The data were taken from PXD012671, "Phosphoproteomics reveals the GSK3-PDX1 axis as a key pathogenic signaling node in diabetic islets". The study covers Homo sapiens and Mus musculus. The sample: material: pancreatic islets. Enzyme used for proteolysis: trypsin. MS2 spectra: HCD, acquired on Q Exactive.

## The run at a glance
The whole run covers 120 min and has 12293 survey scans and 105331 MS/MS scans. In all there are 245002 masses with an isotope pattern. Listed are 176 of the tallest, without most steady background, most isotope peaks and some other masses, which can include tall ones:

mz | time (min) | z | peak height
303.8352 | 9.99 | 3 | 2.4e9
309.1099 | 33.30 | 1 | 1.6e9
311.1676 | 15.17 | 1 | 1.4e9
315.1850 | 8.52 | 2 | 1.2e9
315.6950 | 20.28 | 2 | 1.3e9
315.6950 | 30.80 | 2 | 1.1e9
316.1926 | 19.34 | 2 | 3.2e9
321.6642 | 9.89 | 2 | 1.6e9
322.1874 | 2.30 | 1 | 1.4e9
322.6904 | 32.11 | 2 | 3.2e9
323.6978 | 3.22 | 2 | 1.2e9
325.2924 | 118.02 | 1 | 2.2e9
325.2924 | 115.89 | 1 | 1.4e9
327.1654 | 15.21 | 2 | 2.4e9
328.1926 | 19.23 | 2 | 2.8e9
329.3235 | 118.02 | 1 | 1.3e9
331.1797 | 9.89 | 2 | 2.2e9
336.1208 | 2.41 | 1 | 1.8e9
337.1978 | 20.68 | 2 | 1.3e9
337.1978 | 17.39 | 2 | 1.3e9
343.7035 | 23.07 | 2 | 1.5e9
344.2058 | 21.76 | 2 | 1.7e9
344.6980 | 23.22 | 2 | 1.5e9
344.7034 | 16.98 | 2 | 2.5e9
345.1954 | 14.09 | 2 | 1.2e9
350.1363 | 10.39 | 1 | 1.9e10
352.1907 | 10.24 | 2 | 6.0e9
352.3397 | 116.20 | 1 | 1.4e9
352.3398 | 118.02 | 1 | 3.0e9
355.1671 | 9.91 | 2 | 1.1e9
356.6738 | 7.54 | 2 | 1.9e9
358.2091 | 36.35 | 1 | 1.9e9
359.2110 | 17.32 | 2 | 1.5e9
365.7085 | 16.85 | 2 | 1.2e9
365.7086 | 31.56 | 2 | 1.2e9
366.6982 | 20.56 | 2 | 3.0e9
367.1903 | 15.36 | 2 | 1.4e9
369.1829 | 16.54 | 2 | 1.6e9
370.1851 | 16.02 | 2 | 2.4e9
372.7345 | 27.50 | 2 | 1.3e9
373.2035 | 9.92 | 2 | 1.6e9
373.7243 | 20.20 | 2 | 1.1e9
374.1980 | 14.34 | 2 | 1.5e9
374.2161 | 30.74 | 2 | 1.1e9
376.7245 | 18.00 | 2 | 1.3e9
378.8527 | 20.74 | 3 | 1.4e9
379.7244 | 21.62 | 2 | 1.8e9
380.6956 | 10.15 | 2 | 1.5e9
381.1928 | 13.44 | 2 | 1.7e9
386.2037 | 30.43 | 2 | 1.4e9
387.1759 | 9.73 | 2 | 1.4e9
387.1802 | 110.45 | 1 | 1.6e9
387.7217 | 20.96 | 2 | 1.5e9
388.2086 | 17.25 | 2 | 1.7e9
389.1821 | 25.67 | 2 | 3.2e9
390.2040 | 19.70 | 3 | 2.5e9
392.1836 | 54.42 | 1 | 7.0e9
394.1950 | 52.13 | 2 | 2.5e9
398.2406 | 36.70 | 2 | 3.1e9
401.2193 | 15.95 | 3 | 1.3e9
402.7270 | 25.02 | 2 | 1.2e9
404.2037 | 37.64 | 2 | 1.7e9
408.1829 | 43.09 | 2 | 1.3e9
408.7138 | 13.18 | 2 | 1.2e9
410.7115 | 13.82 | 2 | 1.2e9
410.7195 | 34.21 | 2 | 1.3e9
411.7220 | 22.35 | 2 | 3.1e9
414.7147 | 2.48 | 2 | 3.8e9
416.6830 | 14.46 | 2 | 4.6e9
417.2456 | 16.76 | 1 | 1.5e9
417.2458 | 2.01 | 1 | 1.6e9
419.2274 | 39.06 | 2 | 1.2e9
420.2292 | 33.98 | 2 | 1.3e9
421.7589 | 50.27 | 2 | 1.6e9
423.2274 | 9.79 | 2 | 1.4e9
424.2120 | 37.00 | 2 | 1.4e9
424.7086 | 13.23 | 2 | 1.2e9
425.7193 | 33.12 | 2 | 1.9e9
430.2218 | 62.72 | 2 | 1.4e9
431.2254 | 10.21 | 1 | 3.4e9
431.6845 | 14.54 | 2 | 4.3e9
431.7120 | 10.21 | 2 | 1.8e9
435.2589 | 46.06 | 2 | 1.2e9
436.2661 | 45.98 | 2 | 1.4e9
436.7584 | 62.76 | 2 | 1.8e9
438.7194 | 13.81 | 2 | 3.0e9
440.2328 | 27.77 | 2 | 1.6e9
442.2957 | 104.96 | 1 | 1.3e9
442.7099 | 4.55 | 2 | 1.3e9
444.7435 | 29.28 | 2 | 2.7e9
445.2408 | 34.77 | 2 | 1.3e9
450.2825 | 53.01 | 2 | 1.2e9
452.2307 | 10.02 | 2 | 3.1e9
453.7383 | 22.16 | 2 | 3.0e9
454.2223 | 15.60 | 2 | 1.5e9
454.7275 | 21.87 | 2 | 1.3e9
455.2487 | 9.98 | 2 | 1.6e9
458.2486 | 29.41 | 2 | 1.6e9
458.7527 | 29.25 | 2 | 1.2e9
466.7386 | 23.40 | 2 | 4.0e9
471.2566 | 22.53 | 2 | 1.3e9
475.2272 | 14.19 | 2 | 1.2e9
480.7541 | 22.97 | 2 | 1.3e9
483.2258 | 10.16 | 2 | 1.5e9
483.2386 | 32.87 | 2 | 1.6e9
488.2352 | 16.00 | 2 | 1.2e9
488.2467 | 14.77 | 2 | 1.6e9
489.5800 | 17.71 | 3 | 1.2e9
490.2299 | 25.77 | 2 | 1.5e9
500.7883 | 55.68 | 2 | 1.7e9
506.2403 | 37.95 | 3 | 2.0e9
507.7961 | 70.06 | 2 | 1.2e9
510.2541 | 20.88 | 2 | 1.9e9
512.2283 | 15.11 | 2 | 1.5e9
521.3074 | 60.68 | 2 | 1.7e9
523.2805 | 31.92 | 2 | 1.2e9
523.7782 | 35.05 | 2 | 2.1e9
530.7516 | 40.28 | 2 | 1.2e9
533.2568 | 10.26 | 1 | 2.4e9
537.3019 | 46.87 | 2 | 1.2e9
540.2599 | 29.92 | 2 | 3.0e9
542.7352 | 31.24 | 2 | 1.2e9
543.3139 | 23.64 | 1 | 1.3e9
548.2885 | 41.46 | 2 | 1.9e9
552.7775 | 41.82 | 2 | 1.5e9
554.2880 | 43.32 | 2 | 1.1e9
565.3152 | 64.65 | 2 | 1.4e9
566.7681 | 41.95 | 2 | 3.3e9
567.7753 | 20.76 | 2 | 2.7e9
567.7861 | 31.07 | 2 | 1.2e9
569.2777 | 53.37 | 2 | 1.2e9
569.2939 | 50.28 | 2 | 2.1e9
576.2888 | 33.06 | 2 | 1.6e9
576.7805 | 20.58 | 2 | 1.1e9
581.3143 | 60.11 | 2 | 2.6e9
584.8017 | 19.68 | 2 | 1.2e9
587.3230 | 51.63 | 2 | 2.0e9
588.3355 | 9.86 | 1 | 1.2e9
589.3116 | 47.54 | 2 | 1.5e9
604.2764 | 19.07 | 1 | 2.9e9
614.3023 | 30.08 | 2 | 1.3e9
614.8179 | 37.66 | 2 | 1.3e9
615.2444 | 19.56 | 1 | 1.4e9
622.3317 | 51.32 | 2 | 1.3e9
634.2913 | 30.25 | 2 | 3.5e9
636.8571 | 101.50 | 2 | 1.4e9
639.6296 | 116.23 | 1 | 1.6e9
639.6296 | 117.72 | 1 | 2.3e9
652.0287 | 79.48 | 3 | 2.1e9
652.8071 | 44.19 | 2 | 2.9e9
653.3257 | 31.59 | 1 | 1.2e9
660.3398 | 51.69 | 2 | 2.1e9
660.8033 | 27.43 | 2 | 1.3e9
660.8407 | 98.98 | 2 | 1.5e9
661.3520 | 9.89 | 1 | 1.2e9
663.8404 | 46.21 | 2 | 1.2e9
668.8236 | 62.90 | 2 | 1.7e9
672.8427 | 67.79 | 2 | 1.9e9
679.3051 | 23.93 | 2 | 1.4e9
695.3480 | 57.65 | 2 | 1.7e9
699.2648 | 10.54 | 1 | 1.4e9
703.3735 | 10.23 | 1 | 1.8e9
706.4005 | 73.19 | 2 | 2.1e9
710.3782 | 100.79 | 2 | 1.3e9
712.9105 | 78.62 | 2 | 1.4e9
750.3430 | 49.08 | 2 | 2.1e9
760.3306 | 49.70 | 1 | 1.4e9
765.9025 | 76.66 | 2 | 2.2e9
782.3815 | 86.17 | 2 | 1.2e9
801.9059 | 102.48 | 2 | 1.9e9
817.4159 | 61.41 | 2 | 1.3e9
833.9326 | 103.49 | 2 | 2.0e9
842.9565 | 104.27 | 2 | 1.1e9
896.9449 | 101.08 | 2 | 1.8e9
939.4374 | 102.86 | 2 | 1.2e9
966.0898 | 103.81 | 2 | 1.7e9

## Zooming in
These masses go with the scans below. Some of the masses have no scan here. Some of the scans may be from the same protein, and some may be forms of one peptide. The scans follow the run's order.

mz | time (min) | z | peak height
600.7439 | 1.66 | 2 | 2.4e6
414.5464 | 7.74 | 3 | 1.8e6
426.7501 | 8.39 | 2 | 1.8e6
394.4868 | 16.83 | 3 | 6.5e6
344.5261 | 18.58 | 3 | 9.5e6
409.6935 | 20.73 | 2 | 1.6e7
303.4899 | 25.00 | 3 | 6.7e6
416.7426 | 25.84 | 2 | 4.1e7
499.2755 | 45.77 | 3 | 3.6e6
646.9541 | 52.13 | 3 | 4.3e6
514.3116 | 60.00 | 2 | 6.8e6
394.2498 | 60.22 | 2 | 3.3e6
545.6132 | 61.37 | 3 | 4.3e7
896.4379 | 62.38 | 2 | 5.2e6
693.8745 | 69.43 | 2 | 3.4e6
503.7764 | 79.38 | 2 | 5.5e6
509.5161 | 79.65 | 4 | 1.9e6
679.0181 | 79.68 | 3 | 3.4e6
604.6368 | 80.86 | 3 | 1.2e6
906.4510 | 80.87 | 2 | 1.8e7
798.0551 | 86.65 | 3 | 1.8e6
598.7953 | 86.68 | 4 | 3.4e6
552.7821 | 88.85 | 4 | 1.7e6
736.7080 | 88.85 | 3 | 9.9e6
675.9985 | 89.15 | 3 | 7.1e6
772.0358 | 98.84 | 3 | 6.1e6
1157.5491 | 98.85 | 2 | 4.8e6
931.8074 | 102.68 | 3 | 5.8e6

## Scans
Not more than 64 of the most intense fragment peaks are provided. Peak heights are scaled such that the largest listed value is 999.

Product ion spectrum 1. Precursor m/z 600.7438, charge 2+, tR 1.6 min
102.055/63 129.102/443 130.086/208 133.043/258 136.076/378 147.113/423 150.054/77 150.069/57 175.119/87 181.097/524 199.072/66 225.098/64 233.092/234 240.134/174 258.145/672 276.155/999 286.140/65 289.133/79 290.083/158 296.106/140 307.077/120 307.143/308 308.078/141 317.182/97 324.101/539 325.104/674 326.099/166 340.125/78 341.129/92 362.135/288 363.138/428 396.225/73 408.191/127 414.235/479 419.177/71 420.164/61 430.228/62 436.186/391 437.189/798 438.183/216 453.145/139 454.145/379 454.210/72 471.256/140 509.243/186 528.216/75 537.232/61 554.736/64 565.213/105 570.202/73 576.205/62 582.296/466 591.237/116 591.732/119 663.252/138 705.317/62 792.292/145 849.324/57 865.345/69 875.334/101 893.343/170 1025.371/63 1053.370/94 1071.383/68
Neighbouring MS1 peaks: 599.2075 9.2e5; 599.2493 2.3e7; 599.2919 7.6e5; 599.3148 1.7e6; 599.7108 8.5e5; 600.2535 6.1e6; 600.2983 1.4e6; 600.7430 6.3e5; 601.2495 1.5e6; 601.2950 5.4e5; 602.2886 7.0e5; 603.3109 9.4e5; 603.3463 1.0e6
Peak annotations: 147.11: y1, 307.14: y2, 408.19: y3, 537.23: y4, 528.22: y8++, 663.25: b6, 792.29: b7, 893.34: b8, 1053.37: b9, 129.10: y1-H2O, 130.09: y1-NH3, 289.13: y2-H2O, 875.33: b8-H2O, 865.35: a8, 1025.37: a9, 591.24: prec-H2O++, 591.73: prec-NH3++, 102.06: imm(E), 133.04: imm(C(cam))
First choice: SGC[Carbamidomethyl]SRDETC[Carbamidomethyl]K as its M+1 isotope
Match confidence: 0.99
Source protein: CUB and zona pellucida-like domain-containing protein 1 (CUZD1, Q86UP6)

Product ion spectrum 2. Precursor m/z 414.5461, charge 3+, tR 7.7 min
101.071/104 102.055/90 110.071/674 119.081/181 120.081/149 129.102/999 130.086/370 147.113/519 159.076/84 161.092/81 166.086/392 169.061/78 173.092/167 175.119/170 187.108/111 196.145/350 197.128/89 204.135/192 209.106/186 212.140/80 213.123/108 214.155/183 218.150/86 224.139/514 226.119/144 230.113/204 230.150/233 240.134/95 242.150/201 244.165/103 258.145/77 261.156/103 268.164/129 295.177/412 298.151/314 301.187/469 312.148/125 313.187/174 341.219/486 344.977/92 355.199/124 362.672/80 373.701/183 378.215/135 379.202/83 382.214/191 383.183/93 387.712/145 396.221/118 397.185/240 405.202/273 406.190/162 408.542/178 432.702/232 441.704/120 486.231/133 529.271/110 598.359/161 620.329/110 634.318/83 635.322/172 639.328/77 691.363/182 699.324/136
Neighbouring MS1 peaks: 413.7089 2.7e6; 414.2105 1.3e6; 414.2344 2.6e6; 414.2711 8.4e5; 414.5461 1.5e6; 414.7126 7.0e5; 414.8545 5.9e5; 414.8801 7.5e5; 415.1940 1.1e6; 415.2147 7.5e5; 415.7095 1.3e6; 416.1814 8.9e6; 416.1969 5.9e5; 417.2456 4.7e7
Peak annotations: 147.11: y1, 261.16: y2, 486.23: b4, 312.15: b5++, 362.67: b6++, 406.19: b7++, 441.70: b8++, 129.10: y1-H2O, 130.09: y1-NH3, 397.19: b7-H2O++, 432.70: b8-H2O++, 408.54: prec-H2O+++, 240.13: int. SAV-H2O, 258.15: int. SAV, 102.06: imm(E), 110.07: imm(H)
First choice: AREEHTSAVNK
Match confidence: 0.99
Source protein: F-box only protein 4 (FBXO4, Q9UKT5)

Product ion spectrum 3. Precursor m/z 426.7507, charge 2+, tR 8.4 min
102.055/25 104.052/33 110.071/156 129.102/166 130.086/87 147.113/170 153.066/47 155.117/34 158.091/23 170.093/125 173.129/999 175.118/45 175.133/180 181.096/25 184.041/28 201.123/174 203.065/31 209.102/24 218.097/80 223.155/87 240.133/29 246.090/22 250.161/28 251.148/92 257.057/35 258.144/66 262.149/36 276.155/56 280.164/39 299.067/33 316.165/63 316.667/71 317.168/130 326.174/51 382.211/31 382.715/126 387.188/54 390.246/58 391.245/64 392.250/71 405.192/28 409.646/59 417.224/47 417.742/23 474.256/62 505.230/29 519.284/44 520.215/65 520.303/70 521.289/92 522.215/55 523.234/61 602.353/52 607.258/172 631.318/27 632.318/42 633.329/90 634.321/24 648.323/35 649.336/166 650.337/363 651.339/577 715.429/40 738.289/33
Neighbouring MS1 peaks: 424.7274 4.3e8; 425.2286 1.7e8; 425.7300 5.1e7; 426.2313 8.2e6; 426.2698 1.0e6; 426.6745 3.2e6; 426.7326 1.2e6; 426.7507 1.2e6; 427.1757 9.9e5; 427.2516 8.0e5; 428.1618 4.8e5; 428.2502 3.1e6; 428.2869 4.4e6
Peak annotations: 147.11: y1, 276.16: y2, 474.26: y4, 602.35: y5, 715.43: y6, 251.15: b2, 129.10: y1-H2O, 130.09: y1-NH3, 258.14: y2-H2O, 223.16: a2, 417.74: prec-H2O++, 102.06: imm(E), 110.07: imm(H)
First choice: HLKPTEK
Match confidence: 0.90
Source protein: Follistatin-related protein 4 (FSTL4, Q6MZW2)

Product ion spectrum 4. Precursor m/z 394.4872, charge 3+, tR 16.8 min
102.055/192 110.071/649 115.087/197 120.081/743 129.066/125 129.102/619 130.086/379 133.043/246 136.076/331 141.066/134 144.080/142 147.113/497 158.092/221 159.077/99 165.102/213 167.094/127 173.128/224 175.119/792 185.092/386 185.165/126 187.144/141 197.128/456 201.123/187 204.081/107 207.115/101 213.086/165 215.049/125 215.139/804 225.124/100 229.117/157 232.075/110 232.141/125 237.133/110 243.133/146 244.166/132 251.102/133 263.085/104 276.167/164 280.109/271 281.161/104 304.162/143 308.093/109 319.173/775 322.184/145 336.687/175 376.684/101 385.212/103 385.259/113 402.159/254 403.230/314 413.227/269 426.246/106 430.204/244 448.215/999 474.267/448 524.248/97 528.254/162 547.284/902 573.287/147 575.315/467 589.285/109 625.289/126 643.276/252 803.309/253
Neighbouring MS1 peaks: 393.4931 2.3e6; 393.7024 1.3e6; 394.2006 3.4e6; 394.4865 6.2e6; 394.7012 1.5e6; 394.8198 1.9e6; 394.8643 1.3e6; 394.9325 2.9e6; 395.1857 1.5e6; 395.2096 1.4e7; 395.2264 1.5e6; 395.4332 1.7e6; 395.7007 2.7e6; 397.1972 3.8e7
Peak annotations: 175.12: y1, 276.17: y2, 413.23: y3, 207.12: y3++, 528.25: y4, 643.28: y5, 803.31: y6, 402.16: y6++, 232.08: b2, 158.09: y1-NH3, 204.08: a2, 110.07: imm(H), 120.08: imm(F), 133.04: imm(C(cam))
First choice: AC[Carbamidomethyl]FC[Carbamidomethyl]DDHTR
Match confidence: 0.99
Source protein: Zinc finger protein 330 (ZNF330, Q9Y3S2)

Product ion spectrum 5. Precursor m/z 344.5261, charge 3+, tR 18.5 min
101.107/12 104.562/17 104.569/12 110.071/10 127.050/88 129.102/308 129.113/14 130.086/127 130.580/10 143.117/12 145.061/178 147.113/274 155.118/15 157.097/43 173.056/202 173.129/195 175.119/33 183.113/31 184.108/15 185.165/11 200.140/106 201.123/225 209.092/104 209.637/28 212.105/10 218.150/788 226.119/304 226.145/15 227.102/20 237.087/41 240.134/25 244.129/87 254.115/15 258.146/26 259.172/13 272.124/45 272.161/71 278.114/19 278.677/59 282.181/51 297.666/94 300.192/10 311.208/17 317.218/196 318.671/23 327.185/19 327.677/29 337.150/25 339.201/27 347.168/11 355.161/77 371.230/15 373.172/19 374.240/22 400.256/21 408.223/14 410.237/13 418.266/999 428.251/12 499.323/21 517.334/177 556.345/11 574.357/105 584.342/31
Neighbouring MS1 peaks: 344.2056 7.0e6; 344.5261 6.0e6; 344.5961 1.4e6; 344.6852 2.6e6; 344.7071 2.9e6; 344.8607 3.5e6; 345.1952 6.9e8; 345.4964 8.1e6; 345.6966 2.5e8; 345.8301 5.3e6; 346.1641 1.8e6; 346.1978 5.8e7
Peak annotations: -
First choice: no confident match
Some peaks fit a peptide that may have been co-isolated: DGVTVAK (2+, m/z 345.20): 147.11: y1, 173.06: b2, 218.15: y2, 272.12: b3, 317.22: y3, 373.17: b4, 418.27: y4, 517.33: y5, 574.36: y6

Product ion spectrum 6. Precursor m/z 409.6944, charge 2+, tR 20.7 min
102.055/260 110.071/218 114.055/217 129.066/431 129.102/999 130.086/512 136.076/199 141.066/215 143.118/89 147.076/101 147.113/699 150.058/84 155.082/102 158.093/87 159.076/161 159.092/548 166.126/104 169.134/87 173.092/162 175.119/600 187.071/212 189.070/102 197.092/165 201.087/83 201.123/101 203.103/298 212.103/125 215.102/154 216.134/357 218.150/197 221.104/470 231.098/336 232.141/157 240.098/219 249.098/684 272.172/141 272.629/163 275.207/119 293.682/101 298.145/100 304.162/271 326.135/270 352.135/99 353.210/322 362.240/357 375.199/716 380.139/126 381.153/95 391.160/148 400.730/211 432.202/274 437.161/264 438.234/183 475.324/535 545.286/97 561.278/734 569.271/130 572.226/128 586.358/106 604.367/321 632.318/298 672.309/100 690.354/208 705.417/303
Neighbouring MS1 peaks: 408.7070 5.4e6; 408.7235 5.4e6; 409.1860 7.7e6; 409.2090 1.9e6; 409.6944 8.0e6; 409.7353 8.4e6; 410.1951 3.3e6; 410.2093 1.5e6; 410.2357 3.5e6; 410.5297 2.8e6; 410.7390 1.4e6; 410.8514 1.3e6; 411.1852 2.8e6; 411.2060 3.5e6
Peak annotations: 175.12: y1, 272.17: y2, 432.20: y3, 545.29: y4, 632.32: y5, 187.07: b2, 158.09: y1-NH3, 159.08: a2
First choice: ADSLC[Carbamidomethyl]PR
Match confidence: 0.90
Source protein: Choline transporter-like protein 3 (SLC44A3, Q8N4M1)

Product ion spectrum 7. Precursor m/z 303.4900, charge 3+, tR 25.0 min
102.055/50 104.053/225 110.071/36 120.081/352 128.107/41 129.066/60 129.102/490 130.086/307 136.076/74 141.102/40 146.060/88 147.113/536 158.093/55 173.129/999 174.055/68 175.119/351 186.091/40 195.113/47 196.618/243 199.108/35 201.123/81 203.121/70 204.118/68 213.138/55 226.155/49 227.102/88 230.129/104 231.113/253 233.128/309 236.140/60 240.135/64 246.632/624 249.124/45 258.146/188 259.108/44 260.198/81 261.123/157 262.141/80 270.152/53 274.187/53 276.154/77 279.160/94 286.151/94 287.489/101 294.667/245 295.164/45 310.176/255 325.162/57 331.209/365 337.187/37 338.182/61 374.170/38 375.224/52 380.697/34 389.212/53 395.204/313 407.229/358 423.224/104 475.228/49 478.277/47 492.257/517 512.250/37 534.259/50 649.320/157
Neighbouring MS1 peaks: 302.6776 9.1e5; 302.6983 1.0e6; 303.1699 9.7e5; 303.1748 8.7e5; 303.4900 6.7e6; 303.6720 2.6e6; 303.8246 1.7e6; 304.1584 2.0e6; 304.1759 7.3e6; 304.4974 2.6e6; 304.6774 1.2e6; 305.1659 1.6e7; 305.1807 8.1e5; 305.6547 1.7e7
Peak annotations: 147.11: y1, 276.15: y2, 423.22: y3, 649.32: y5, 325.16: y5++, 389.21: y6++, 129.10: y1-H2O, 130.09: y1-NH3, 258.15: y2-H2O, 534.26: y4-H2O, 380.70: y6-NH3++, 374.17: int. PEF, 102.06: imm(E), 104.05: imm(M), 120.08: imm(F)
First choice: MKPEFEK
Match confidence: 0.99
Source protein: Protein disulfide-isomerase A5 (PDIA5, Q14554)

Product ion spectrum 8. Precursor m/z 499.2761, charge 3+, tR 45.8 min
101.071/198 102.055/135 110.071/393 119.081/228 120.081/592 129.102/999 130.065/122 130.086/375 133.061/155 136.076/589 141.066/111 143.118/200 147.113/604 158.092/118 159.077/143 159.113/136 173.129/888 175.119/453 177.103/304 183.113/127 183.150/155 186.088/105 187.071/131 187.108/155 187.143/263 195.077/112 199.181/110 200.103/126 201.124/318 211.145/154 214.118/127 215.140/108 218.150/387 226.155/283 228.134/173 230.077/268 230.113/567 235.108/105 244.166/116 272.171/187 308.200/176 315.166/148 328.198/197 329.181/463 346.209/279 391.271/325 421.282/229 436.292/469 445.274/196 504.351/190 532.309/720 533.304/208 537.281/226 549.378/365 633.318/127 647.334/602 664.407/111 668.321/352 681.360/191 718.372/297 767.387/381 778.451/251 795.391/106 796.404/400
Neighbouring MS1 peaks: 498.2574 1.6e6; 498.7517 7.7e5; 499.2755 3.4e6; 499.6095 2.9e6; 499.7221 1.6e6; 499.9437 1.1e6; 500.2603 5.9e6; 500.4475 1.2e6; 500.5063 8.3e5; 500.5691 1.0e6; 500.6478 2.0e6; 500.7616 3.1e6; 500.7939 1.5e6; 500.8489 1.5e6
Peak annotations: 147.11: y1, 218.15: y2, 346.21: y3, 445.27: y4, 532.31: y5, 647.33: y6, 718.37: y7, 226.16: b2, 436.29: b4, 549.38: b5, 664.41: b6, 778.45: b7, 129.10: y1-H2O, 130.09: y1-NH3, 201.12: y2-NH3, 328.20: y3-H2O, 329.18: y3-NH3, 315.17: y6-H2O++, 308.20: int. PPL, 421.28: int. PPLL, 101.07: imm(Q)
First choice: KPPLLN[Deamidated]NADSVQAK
Match confidence: 0.75
Close rivals: KPPLLNN[Deamidated]ADSVQAK, 0.25
Source protein: Poly [ADP-ribose] polymerase 1 (PARP1, P09874)

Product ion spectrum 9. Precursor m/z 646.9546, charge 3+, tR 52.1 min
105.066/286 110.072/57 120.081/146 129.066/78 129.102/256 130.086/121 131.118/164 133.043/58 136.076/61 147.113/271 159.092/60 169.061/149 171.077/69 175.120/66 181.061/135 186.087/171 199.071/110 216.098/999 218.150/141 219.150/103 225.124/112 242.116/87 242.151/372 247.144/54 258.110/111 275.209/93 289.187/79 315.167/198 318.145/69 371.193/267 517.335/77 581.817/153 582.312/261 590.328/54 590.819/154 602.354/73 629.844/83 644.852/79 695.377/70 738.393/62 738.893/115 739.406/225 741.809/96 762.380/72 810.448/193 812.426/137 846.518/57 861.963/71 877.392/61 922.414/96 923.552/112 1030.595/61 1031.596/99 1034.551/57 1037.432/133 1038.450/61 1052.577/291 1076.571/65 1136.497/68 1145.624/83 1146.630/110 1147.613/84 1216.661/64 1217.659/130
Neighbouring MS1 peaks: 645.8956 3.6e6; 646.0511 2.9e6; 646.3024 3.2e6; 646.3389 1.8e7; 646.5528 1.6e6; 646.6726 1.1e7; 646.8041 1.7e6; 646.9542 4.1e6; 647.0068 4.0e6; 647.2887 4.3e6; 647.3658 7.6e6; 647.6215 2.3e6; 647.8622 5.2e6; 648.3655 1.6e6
Peak annotations: 147.11: y1, 590.33: y5, 762.38: y7, 922.41: y8, 1037.43: y9, 1136.50: y10, 741.81: y12++, 877.39: y15++, 186.09: b2, 129.10: y1-H2O, 130.09: y1-NH3, 169.06: b2-NH3, 133.04: imm(C(cam)), 159.09: imm(W)
First choice: GQGTIC[Carbamidomethyl]WVDC[Carbamidomethyl]GDAESRK
Match confidence: 0.99
Source protein: Protein disulfide-isomerase A5 (PDIA5, Q14554)
Probably co-isolated: IQELAHELAAAK (2+, m/z 647.36): 218.15: y2, 242.15: b2, 289.19: y3, 371.19: b3, 602.35: y6, 739.41: y7, 810.45: y8, 1052.58: y10, 1076.57: b10, 1147.61: b11

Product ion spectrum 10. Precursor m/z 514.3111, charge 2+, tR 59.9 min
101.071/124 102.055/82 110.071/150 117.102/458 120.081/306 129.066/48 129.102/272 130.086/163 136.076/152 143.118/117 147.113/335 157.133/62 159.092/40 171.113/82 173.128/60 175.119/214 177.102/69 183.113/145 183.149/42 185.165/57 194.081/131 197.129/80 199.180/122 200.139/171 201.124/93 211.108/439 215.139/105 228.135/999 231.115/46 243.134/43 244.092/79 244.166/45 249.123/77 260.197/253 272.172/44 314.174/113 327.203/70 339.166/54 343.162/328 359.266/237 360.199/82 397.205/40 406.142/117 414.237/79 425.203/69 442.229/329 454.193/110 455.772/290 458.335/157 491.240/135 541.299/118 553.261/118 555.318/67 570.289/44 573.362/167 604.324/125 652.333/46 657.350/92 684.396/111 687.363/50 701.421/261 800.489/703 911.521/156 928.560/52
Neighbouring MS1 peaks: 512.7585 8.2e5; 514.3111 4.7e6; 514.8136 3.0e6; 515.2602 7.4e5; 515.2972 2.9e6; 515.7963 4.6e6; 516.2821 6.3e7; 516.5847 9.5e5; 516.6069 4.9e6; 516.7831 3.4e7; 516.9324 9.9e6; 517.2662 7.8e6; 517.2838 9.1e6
Peak annotations: 147.11: y1, 260.20: y2, 359.27: y3, 458.34: y4, 573.36: y5, 701.42: y6, 800.49: y7, 228.14: b2, 327.20: b3, 570.29: b5, 129.10: y1-H2O, 130.09: y1-NH3, 684.40: y6-NH3, 911.52: y8-NH3, 455.77: y8-H2O++, 211.11: b2-NH3, 553.26: b5-NH3, 652.33: b6-NH3, 200.14: a2, 244.09: int. QD, 314.17: int. DVV, 343.16: int. VQD, 442.23: int. VQDV, 101.07: imm(Q)
First choice: VQVQDVVLK
Match confidence: 0.99
Source protein: S1 RNA-binding domain-containing protein 1 (SRBD1, Q8N5C6)

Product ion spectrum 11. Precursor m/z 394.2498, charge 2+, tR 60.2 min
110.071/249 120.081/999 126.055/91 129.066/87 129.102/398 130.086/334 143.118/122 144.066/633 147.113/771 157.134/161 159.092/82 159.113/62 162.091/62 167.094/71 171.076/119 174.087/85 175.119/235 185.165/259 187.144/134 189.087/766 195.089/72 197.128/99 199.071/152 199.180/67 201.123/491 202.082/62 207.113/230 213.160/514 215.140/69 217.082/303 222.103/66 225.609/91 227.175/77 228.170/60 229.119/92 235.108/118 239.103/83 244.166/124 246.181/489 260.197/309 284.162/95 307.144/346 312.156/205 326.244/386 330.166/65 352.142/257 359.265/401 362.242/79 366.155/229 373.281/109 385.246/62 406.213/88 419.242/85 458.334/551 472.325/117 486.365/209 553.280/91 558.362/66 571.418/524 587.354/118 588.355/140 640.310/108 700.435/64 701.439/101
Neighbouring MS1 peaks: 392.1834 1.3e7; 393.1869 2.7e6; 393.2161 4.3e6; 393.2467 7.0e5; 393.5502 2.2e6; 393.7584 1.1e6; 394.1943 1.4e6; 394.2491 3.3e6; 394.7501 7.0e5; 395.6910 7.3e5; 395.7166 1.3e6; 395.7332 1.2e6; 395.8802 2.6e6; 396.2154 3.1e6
Peak annotations: 147.11: y1, 260.20: y2, 359.27: y3, 458.33: y4, 571.42: y5, 217.08: b2, 330.17: b3, 129.10: y1-H2O, 130.09: y1-NH3, 199.07: b2-H2O, 312.16: b3-H2O, 189.09: a2, 385.25: prec-H2O++
First choice: SEIVVLK
Match confidence: 0.95
Source protein: Cilium assembly protein DZIP1 (DZIP1, Q86YF9)

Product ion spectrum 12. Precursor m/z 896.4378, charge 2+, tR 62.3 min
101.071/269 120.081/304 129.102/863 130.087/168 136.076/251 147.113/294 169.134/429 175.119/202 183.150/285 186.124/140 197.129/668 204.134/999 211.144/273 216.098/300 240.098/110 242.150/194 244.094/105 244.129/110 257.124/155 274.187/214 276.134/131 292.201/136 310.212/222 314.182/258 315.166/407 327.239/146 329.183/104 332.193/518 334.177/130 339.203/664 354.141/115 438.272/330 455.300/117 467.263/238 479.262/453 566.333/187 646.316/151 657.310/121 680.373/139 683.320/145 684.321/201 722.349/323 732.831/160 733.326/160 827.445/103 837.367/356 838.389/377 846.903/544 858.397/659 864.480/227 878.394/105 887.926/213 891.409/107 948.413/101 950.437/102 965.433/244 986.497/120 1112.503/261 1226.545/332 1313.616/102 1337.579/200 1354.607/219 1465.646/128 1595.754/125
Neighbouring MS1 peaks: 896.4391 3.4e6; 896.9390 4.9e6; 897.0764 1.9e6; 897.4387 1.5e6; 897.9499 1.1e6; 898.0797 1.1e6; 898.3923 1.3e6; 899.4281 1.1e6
Peak annotations: 147.11: y1, 204.13: y2, 332.19: y3, 479.26: y4, 722.35: y6, 837.37: y7, 965.43: y8, 1112.50: y9, 1226.55: y10, 1354.61: y11, 1595.75: y13, 846.90: y14++, 197.13: b2, 310.21: b3, 438.27: b4, 566.33: b5, 680.37: b6, 827.45: b7, 1313.62: b11, 129.10: y1-H2O, 130.09: y1-NH3, 186.12: y2-H2O, 314.18: y3-H2O, 315.17: y3-NH3, 948.41: y8-NH3, 1337.58: y11-NH3, 1465.65: y12-NH3, 732.83: y12-H2O++, 733.33: y12-NH3++, 838.39: y14-NH3++, 292.20: b3-H2O, 169.13: a2, 887.93: prec-NH3++, 183.15: int. PL-CO, 211.14: int. PL, 216.10: int. QD-CO, 242.15: int. LQ, 244.09: int. QD, 257.12: int. QQ, 276.13: int. FQ, 339.20: int. PLQ, 467.26: int. PLQQ, 101.07: imm(Q), 120.08: imm(F)
First choice: VPLQQNFQDN[Deamidated]QFQGK
Match confidence: 0.55
Close rivals: VPLQQNFQDNQ[Deamidated]FQGK, 0.45
Source protein: Neutrophil gelatinase-associated lipocalin (LCN2, P80188)

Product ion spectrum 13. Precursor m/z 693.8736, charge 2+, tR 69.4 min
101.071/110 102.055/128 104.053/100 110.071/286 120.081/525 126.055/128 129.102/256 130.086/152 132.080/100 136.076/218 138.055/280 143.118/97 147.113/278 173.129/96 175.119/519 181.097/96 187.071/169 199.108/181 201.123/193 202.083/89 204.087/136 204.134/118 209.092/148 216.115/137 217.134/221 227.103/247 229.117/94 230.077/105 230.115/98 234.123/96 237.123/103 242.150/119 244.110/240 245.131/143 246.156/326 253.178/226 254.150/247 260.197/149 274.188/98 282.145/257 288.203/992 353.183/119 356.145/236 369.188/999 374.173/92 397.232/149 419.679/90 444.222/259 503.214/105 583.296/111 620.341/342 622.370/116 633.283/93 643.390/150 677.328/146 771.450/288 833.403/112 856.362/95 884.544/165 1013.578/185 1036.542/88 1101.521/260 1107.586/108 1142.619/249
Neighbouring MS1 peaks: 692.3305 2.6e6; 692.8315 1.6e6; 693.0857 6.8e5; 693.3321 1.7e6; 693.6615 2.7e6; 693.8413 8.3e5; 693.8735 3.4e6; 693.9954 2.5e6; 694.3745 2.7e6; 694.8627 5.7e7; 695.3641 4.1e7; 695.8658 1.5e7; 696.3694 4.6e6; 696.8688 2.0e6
Peak annotations: 175.12: y1, 274.19: y2, 643.39: y5, 771.45: y6, 884.54: y7, 1013.58: y8, 1142.62: y9, 620.34: y10++, 245.13: b2, 374.17: b3, 503.21: b4, 217.13: a2, 356.15: int. PEE, 101.07: imm(Q), 102.06: imm(E), 120.08: imm(F)
First choice: FPEEIQQQIVR
Match confidence: 0.99
Source protein: AP-3 complex subunit sigma-2 (AP3S2, P59780)

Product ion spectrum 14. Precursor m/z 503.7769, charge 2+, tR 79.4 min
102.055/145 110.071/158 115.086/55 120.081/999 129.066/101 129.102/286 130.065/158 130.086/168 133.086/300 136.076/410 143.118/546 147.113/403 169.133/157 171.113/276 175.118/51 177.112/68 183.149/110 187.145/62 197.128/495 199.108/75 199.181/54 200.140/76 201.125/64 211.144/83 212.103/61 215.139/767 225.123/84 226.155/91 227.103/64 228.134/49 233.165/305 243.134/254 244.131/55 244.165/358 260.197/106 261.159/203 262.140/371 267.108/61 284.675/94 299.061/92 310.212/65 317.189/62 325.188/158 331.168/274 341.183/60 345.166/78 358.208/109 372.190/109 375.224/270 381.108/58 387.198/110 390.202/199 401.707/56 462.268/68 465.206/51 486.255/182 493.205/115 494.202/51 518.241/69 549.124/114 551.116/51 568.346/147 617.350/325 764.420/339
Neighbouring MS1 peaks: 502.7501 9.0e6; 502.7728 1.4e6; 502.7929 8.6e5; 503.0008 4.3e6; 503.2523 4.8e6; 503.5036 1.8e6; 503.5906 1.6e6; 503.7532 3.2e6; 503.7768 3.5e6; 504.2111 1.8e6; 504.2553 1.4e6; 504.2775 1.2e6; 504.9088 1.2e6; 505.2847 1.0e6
Peak annotations: 147.11: y1, 262.14: y2, 375.22: y3, 617.35: y5, 764.42: y6, 243.13: b2, 390.20: b3, 129.10: y1-H2O, 130.09: y1-NH3, 244.13: y2-H2O, 486.26: y4-H2O, 225.12: b2-H2O, 372.19: b3-H2O, 102.06: a1, 215.14: a2, 233.17: int. IF-CO, 261.16: int. IF, 120.08: imm(F)
First choice: EIFLEIDK
Match confidence: 0.98
Source protein: CUB and zona pellucida-like domain-containing protein 1 (CUZD1, Q86UP6)

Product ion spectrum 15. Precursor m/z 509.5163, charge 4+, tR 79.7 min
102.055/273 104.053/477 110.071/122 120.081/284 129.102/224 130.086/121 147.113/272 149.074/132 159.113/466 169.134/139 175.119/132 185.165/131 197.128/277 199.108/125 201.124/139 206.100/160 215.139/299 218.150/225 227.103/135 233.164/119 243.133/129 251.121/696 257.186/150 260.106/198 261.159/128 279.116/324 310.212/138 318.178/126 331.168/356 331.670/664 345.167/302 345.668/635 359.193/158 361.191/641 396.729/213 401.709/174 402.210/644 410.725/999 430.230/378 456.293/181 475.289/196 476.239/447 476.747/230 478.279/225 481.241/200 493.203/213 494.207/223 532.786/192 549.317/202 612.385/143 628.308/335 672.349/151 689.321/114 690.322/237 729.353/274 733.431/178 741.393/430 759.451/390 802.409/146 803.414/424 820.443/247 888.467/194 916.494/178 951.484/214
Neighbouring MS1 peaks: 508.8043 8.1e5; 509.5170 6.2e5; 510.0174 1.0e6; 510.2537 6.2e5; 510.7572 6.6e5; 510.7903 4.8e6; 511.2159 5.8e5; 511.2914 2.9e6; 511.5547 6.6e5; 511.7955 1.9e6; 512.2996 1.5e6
Peak annotations: 147.11: y1, 218.15: y2, 430.23: y4, 729.35: y8, 361.19: b6++, 820.44: b7, 410.73: b7++, 951.48: b8, 532.79: b9++, 803.41: b15++, 129.10: y1-H2O, 130.09: y1-NH3, 201.12: y2-NH3, 741.39: y15-NH3++, 402.21: b7-NH3++, 102.06: imm(E), 104.05: imm(M), 110.07: imm(H)
First choice: NRHEIAVMLLEGGANPDAK
Match confidence: 0.90
Source protein: 26S proteasome non-ATPase regulatory subunit 10 (PSMD10, O75832)

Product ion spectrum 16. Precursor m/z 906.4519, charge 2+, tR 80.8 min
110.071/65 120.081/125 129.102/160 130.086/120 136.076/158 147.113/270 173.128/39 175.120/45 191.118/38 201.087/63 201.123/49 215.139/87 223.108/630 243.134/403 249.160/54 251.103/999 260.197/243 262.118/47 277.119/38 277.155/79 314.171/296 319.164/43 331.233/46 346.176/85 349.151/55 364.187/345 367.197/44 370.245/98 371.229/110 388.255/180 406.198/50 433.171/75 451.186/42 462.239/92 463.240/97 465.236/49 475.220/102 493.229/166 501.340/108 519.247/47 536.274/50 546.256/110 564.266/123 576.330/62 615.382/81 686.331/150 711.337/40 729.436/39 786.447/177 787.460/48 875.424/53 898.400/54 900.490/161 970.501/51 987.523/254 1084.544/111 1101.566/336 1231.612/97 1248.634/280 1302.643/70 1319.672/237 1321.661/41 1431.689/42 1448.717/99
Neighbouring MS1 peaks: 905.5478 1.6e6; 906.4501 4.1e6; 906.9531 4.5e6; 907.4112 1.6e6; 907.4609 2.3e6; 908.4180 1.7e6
Peak annotations: 147.11: y1, 260.20: y2, 388.26: y3, 501.34: y4, 615.38: y5, 786.45: y7, 900.49: y8, 987.52: y9, 1101.57: y10, 1248.63: y11, 1319.67: y12, 1448.72: y13, 251.10: b2, 364.19: b3, 493.23: b4, 564.27: b5, 711.34: b6, 129.10: y1-H2O, 130.09: y1-NH3, 370.25: y3-H2O, 371.23: y3-NH3, 970.50: y9-NH3, 1084.54: y10-NH3, 1231.61: y11-NH3, 1302.64: y12-NH3, 1431.69: y13-NH3, 346.18: b3-H2O, 475.22: b4-H2O, 546.26: b5-H2O, 223.11: a2, 465.24: a4, 536.27: a5, 201.09: int. EA, 215.14: int. LE-CO, 243.13: int. LE, 249.16: int. YL-CO, 262.12: int. FN, 277.16: int. YL, 314.17: int. LEA, 349.15: int. FNS, 406.20: int. YLE, 120.08: imm(F), 136.08: imm(Y)
First choice: SYLEAFNSNGNNLQLK
Match confidence: 0.99
Source protein: CUB and zona pellucida-like domain-containing protein 1 (CUZD1, Q86UP6)

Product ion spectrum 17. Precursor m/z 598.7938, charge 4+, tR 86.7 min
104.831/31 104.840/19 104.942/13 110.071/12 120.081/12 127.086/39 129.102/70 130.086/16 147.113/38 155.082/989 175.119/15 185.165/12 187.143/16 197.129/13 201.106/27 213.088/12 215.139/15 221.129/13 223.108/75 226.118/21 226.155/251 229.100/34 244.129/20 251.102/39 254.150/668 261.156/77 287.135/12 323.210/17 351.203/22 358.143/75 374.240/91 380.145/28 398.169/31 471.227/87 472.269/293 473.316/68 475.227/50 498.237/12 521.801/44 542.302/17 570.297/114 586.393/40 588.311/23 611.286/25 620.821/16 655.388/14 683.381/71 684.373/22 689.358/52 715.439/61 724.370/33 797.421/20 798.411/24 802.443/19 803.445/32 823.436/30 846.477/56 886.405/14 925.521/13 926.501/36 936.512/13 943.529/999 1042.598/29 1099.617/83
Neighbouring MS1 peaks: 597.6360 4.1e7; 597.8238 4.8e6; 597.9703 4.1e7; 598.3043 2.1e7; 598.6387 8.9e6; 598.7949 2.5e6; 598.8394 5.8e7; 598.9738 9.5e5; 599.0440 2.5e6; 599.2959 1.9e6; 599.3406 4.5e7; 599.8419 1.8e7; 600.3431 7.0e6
Peak annotations: 175.12: y1, 886.41: y8, 620.82: y11++, 215.14: b2, 197.13: b2-H2O, 187.14: a2, 110.07: imm(H)
First choice: TLHWDTDPSVLQLHSDSDLGR
Match confidence: 0.60
Source protein: Cytoplasmic dynein 1 intermediate chain 2 (DYNC1I2, Q13409), if the peptide is right

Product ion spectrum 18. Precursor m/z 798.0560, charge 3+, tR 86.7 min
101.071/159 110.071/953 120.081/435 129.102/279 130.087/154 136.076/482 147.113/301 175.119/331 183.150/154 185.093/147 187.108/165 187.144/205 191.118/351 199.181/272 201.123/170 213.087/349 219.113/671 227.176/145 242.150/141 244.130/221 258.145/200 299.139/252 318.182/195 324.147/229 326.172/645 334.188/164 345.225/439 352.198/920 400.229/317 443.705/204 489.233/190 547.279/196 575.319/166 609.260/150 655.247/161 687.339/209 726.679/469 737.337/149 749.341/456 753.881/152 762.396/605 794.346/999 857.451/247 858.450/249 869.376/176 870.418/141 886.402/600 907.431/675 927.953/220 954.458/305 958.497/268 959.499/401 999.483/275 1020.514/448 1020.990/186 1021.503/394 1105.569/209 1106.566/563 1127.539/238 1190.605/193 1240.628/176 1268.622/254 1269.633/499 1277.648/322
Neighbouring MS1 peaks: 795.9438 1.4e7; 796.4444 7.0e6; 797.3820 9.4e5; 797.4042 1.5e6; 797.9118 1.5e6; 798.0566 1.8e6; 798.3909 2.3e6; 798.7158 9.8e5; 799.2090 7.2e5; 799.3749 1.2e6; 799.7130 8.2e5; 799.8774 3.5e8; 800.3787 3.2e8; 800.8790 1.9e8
Peak annotations: 175.12: y1, 345.23: y3, 547.28: y5, 749.34: y7, 886.40: y8, 443.71: y8++, 999.48: y9, 1127.54: y10, 1240.63: y11, 762.40: y14++, 870.42: y16++, 927.95: y17++, 1020.99: y18++, 726.68: y19+++, 352.20: b3, 869.38: b7, 753.88: b13++, 334.19: b3-H2O, 187.14: a2, 101.07: imm(Q), 110.07: imm(H)
First choice: TLHWDTDPSVLQLHSDSDLGR
Match confidence: 0.99
Source protein: Cytoplasmic dynein 1 intermediate chain 2 (DYNC1I2, Q13409)

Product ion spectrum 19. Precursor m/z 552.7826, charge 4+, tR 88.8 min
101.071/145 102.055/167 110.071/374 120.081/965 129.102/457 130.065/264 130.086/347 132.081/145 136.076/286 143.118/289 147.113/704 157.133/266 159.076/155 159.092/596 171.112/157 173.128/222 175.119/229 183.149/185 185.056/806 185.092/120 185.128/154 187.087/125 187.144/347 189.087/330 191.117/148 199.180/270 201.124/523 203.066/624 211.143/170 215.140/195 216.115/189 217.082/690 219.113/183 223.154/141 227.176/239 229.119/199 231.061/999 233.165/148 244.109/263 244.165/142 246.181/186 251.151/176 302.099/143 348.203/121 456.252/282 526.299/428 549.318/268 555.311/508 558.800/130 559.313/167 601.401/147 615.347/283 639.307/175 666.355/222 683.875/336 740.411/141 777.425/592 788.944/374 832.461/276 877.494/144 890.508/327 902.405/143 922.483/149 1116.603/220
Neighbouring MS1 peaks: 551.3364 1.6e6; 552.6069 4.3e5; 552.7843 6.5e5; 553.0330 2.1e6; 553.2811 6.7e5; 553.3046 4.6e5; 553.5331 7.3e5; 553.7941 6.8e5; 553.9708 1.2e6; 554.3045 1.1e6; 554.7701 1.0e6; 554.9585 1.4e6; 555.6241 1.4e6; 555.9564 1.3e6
Peak annotations: 147.11: y1, 246.18: y2, 1116.60: y11, 558.80: y11++, 615.35: y12++, 683.88: y13++, 456.25: y13+++, 740.41: y14++, 788.94: y15++, 526.30: y15+++, 832.46: y16++, 555.31: y16+++, 231.06: b2, 302.10: b3, 129.10: y1-H2O, 130.09: y1-NH3, 203.07: a2, 348.20: int. PLH, 102.06: imm(E), 110.07: imm(H), 159.09: imm(W)
First choice: DDAGWSPLHIAASAGRDEIVK
Match confidence: 0.99
Source protein: 26S proteasome non-ATPase regulatory subunit 10 (PSMD10, O75832)

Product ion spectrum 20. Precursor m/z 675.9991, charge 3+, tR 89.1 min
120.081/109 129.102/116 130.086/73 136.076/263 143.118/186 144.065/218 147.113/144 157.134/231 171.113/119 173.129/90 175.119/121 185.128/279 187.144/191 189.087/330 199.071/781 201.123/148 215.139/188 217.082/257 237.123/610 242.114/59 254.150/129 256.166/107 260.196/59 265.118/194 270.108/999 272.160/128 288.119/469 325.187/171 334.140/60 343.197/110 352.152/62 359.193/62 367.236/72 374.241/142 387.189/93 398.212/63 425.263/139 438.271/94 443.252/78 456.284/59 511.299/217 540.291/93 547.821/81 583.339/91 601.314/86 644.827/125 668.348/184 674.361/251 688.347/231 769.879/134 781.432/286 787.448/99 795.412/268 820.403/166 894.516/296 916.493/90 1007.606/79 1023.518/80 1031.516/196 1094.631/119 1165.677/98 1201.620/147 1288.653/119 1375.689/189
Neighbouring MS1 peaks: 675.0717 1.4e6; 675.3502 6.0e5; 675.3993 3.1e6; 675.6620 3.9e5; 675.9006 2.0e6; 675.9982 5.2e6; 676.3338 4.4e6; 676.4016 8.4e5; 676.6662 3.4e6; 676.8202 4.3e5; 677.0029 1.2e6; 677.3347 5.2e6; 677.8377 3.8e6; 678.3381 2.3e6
Peak annotations: -
First choice: unknown
Some peaks fit a peptide that may have been co-isolated: ALASILLQDHIR (2+, m/z 675.40): 175.12: y1, 185.13: b2, 256.17: b3, 343.20: b4, 425.26: y3, 456.28: b5, 540.29: y4, 668.35: y5, 781.43: y6, 894.52: y7, 1007.61: y8, 1094.63: y9

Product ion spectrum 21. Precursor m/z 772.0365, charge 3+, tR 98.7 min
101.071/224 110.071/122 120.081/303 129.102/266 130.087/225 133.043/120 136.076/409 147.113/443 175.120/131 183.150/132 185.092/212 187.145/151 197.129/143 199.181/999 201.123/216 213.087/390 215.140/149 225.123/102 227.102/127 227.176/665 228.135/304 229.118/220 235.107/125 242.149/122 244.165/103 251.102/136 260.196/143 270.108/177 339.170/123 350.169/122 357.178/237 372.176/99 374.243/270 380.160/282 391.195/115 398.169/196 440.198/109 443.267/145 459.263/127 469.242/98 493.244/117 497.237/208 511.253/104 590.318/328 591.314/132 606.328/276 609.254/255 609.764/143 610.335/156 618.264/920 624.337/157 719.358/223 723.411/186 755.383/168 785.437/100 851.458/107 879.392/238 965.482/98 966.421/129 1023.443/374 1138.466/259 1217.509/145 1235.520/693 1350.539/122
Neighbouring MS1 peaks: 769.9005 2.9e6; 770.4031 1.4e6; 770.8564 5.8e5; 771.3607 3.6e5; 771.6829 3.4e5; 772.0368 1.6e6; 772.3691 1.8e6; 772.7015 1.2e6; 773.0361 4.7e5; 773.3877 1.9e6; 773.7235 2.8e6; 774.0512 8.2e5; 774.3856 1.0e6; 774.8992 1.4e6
Peak annotations: 147.11: y1, 260.20: y2, 590.32: y5, 719.36: y6, 879.39: y7, 440.20: y7++, 966.42: y8, 1023.44: y9, 1138.47: y10, 1235.52: y11, 618.26: y11++, 1350.54: y12, 227.18: b2, 374.24: b3, 624.34: b5, 723.41: b6, 851.46: b7, 129.10: y1-H2O, 130.09: y1-NH3, 1217.51: y11-H2O, 609.25: y11-H2O++, 443.27: b4-H2O, 606.33: b5-H2O, 199.18: a2, 185.09: int. DP-CO, 201.12: int. LD-CO, 213.09: int. DP, 228.14: int. VQ, 229.12: int. LD, 235.11: int. FS, 242.15: int. QL, 251.10: int. SY, 270.11: int. PDG, 350.17: int. SYV, 357.18: int. QLD, 380.16: int. FSY-H2O, 391.20: int. YVQ, 398.17: int. FSY, 497.24: int. FSYV, 511.25: int. IFSY, 101.07: imm(Q), 120.08: imm(F), 133.04: imm(C(cam)), 136.08: imm(Y)
First choice: IIFSYVQLDPDGSC[Carbamidomethyl]ESENIK
Match confidence: 0.99
Source protein: CUB and zona pellucida-like domain-containing protein 1 (CUZD1, Q86UP6)

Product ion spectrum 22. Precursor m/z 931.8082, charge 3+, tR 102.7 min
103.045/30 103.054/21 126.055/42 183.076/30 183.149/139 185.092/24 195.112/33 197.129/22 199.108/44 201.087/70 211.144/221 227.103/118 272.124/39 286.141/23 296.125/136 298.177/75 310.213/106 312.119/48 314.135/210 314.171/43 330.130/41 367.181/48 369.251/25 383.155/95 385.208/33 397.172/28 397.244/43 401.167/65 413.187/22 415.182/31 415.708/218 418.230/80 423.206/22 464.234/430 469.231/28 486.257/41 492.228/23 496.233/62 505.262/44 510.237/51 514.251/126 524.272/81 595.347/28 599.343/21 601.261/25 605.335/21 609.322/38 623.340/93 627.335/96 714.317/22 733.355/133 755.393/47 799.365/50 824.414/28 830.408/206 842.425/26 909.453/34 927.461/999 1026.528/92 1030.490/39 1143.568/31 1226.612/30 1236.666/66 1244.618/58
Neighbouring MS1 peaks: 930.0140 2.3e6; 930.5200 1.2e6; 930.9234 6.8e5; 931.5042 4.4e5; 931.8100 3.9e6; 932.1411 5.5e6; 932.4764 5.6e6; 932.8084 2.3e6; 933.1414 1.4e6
Peak annotations: 418.23: y4, 505.26: y5, 733.36: y7, 367.18: y7++, 830.41: y8, 415.71: y8++, 927.46: y9, 464.23: y9++, 1026.53: y10, 1236.67: y12, 201.09: b2, 330.13: b3, 401.17: b4, 514.25: b5, 627.34: b6, 755.39: b7, 842.43: b8, 1030.49: b10, 1143.57: b11, 1244.62: b12, 909.45: y9-H2O, 183.08: b2-H2O, 312.12: b3-H2O, 383.16: b4-H2O, 609.32: b6-H2O, 824.41: b8-H2O, 1226.61: b12-H2O, 486.26: a5, 599.34: a6, 183.15: int. PI-CO, 185.09: int. SP, 195.11: int. PP, 197.13: int. VP, 199.11: int. TP, 211.14: int. PI, 227.10: int. PE, 272.12: int. AEA, 296.13: int. PES-H2O, 298.18: int. SPI, 310.21: int. PIV, 314.14: int. PES, 314.17: int. EAL, 385.21: int. AEAL, 397.24: int. SPIV, 413.19: int. PPMS, 415.18: int. TPES, 423.21: int. PPPM, 510.24: int. PPPMS, 524.27: int. PESPI, 623.34: int. PESPIV
First choice: EAEALLQSMGLTPESPIVPPPMSPSSK
Match confidence: 0.99
Source protein: a variant or close relative of Cytoplasmic dynein 1 intermediate chain 2 (DYNC1I2, Q13409)

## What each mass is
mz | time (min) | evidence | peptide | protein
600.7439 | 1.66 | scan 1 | SGC[Carbamidomethyl]SRDETC[Carbamidomethyl]K as its M+1 isotope | CUZD1
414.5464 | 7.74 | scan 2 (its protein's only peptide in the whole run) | AREEHTSAVNK | FBXO4 (rests on one peptide)
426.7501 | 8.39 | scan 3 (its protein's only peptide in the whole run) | HLKPTEK | FSTL4 (rests on one peptide)
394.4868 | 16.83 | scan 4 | AC[Carbamidomethyl]FC[Carbamidomethyl]DDHTR | ZNF330
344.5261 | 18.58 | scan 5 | unknown | -
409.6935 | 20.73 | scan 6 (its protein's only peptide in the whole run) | ADSLC[Carbamidomethyl]PR | SLC44A3 (rests on one peptide)
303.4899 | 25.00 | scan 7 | MKPEFEK | PDIA5
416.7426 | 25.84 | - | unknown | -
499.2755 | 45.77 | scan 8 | KPPLLN[Deamidated]NADSVQAK (site uncertain) | PARP1
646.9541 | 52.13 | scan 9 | GQGTIC[Carbamidomethyl]WVDC[Carbamidomethyl]GDAESRK | PDIA5
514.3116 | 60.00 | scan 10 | VQVQDVVLK | SRBD1
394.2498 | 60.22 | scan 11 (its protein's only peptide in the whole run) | SEIVVLK | DZIP1 (rests on one peptide)
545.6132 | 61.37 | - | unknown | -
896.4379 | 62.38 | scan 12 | VPLQQNFQDN[Deamidated]QFQGK (site uncertain) | LCN2
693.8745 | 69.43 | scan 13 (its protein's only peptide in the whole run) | FPEEIQQQIVR | AP3S2 (rests on one peptide)
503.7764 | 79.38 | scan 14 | EIFLEIDK | CUZD1
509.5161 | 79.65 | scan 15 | NRHEIAVMLLEGGANPDAK | PSMD10
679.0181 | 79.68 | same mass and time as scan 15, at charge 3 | NRHEIAVMLLEGGANPDAK | PSMD10
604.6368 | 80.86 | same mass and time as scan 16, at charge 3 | SYLEAFNSNGNNLQLK | CUZD1
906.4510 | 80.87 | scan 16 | SYLEAFNSNGNNLQLK | CUZD1
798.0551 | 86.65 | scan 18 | TLHWDTDPSVLQLHSDSDLGR | DYNC1I2
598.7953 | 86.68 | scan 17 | TLHWDTDPSVLQLHSDSDLGR (uncertain) | DYNC1I2, if the peptide is right
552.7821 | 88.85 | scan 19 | DDAGWSPLHIAASAGRDEIVK | PSMD10
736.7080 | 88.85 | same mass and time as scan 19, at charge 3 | DDAGWSPLHIAASAGRDEIVK | PSMD10
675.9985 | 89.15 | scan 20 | unknown | -
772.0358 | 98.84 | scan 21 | IIFSYVQLDPDGSC[Carbamidomethyl]ESENIK | CUZD1
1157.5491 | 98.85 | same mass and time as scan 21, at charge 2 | IIFSYVQLDPDGSC[Carbamidomethyl]ESENIK | CUZD1
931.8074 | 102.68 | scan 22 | EAEALLQSMGLTPESPIVPPPMSPSSK | a variant or close relative of DYNC1I2

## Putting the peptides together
- Scans 1, 14, 16 and 21: 4 peptides of CUB and zona pellucida-like domain-containing protein 1 (CUZD1, Q86UP6). These scans cover residues 72-91, 198-205, 289-304 and 460-469 of its 607 residues.
- Scans 7 and 9: 2 peptides of Protein disulfide-isomerase A5 (PDIA5, Q14554). These scans cover residues 76-92 and 311-317 of its 519 residues.
- Scans 15 and 19: 2 peptides of 26S proteasome non-ATPase regulatory subunit 10 (PSMD10, O75832). These scans cover residues 70-90 and 117-135 of its 226 residues.
- Scans 18 and 22: 2 peptides of Cytoplasmic dynein 1 intermediate chain 2 (DYNC1I2, Q13409) or of its close relatives. Scan 17 may belong here too.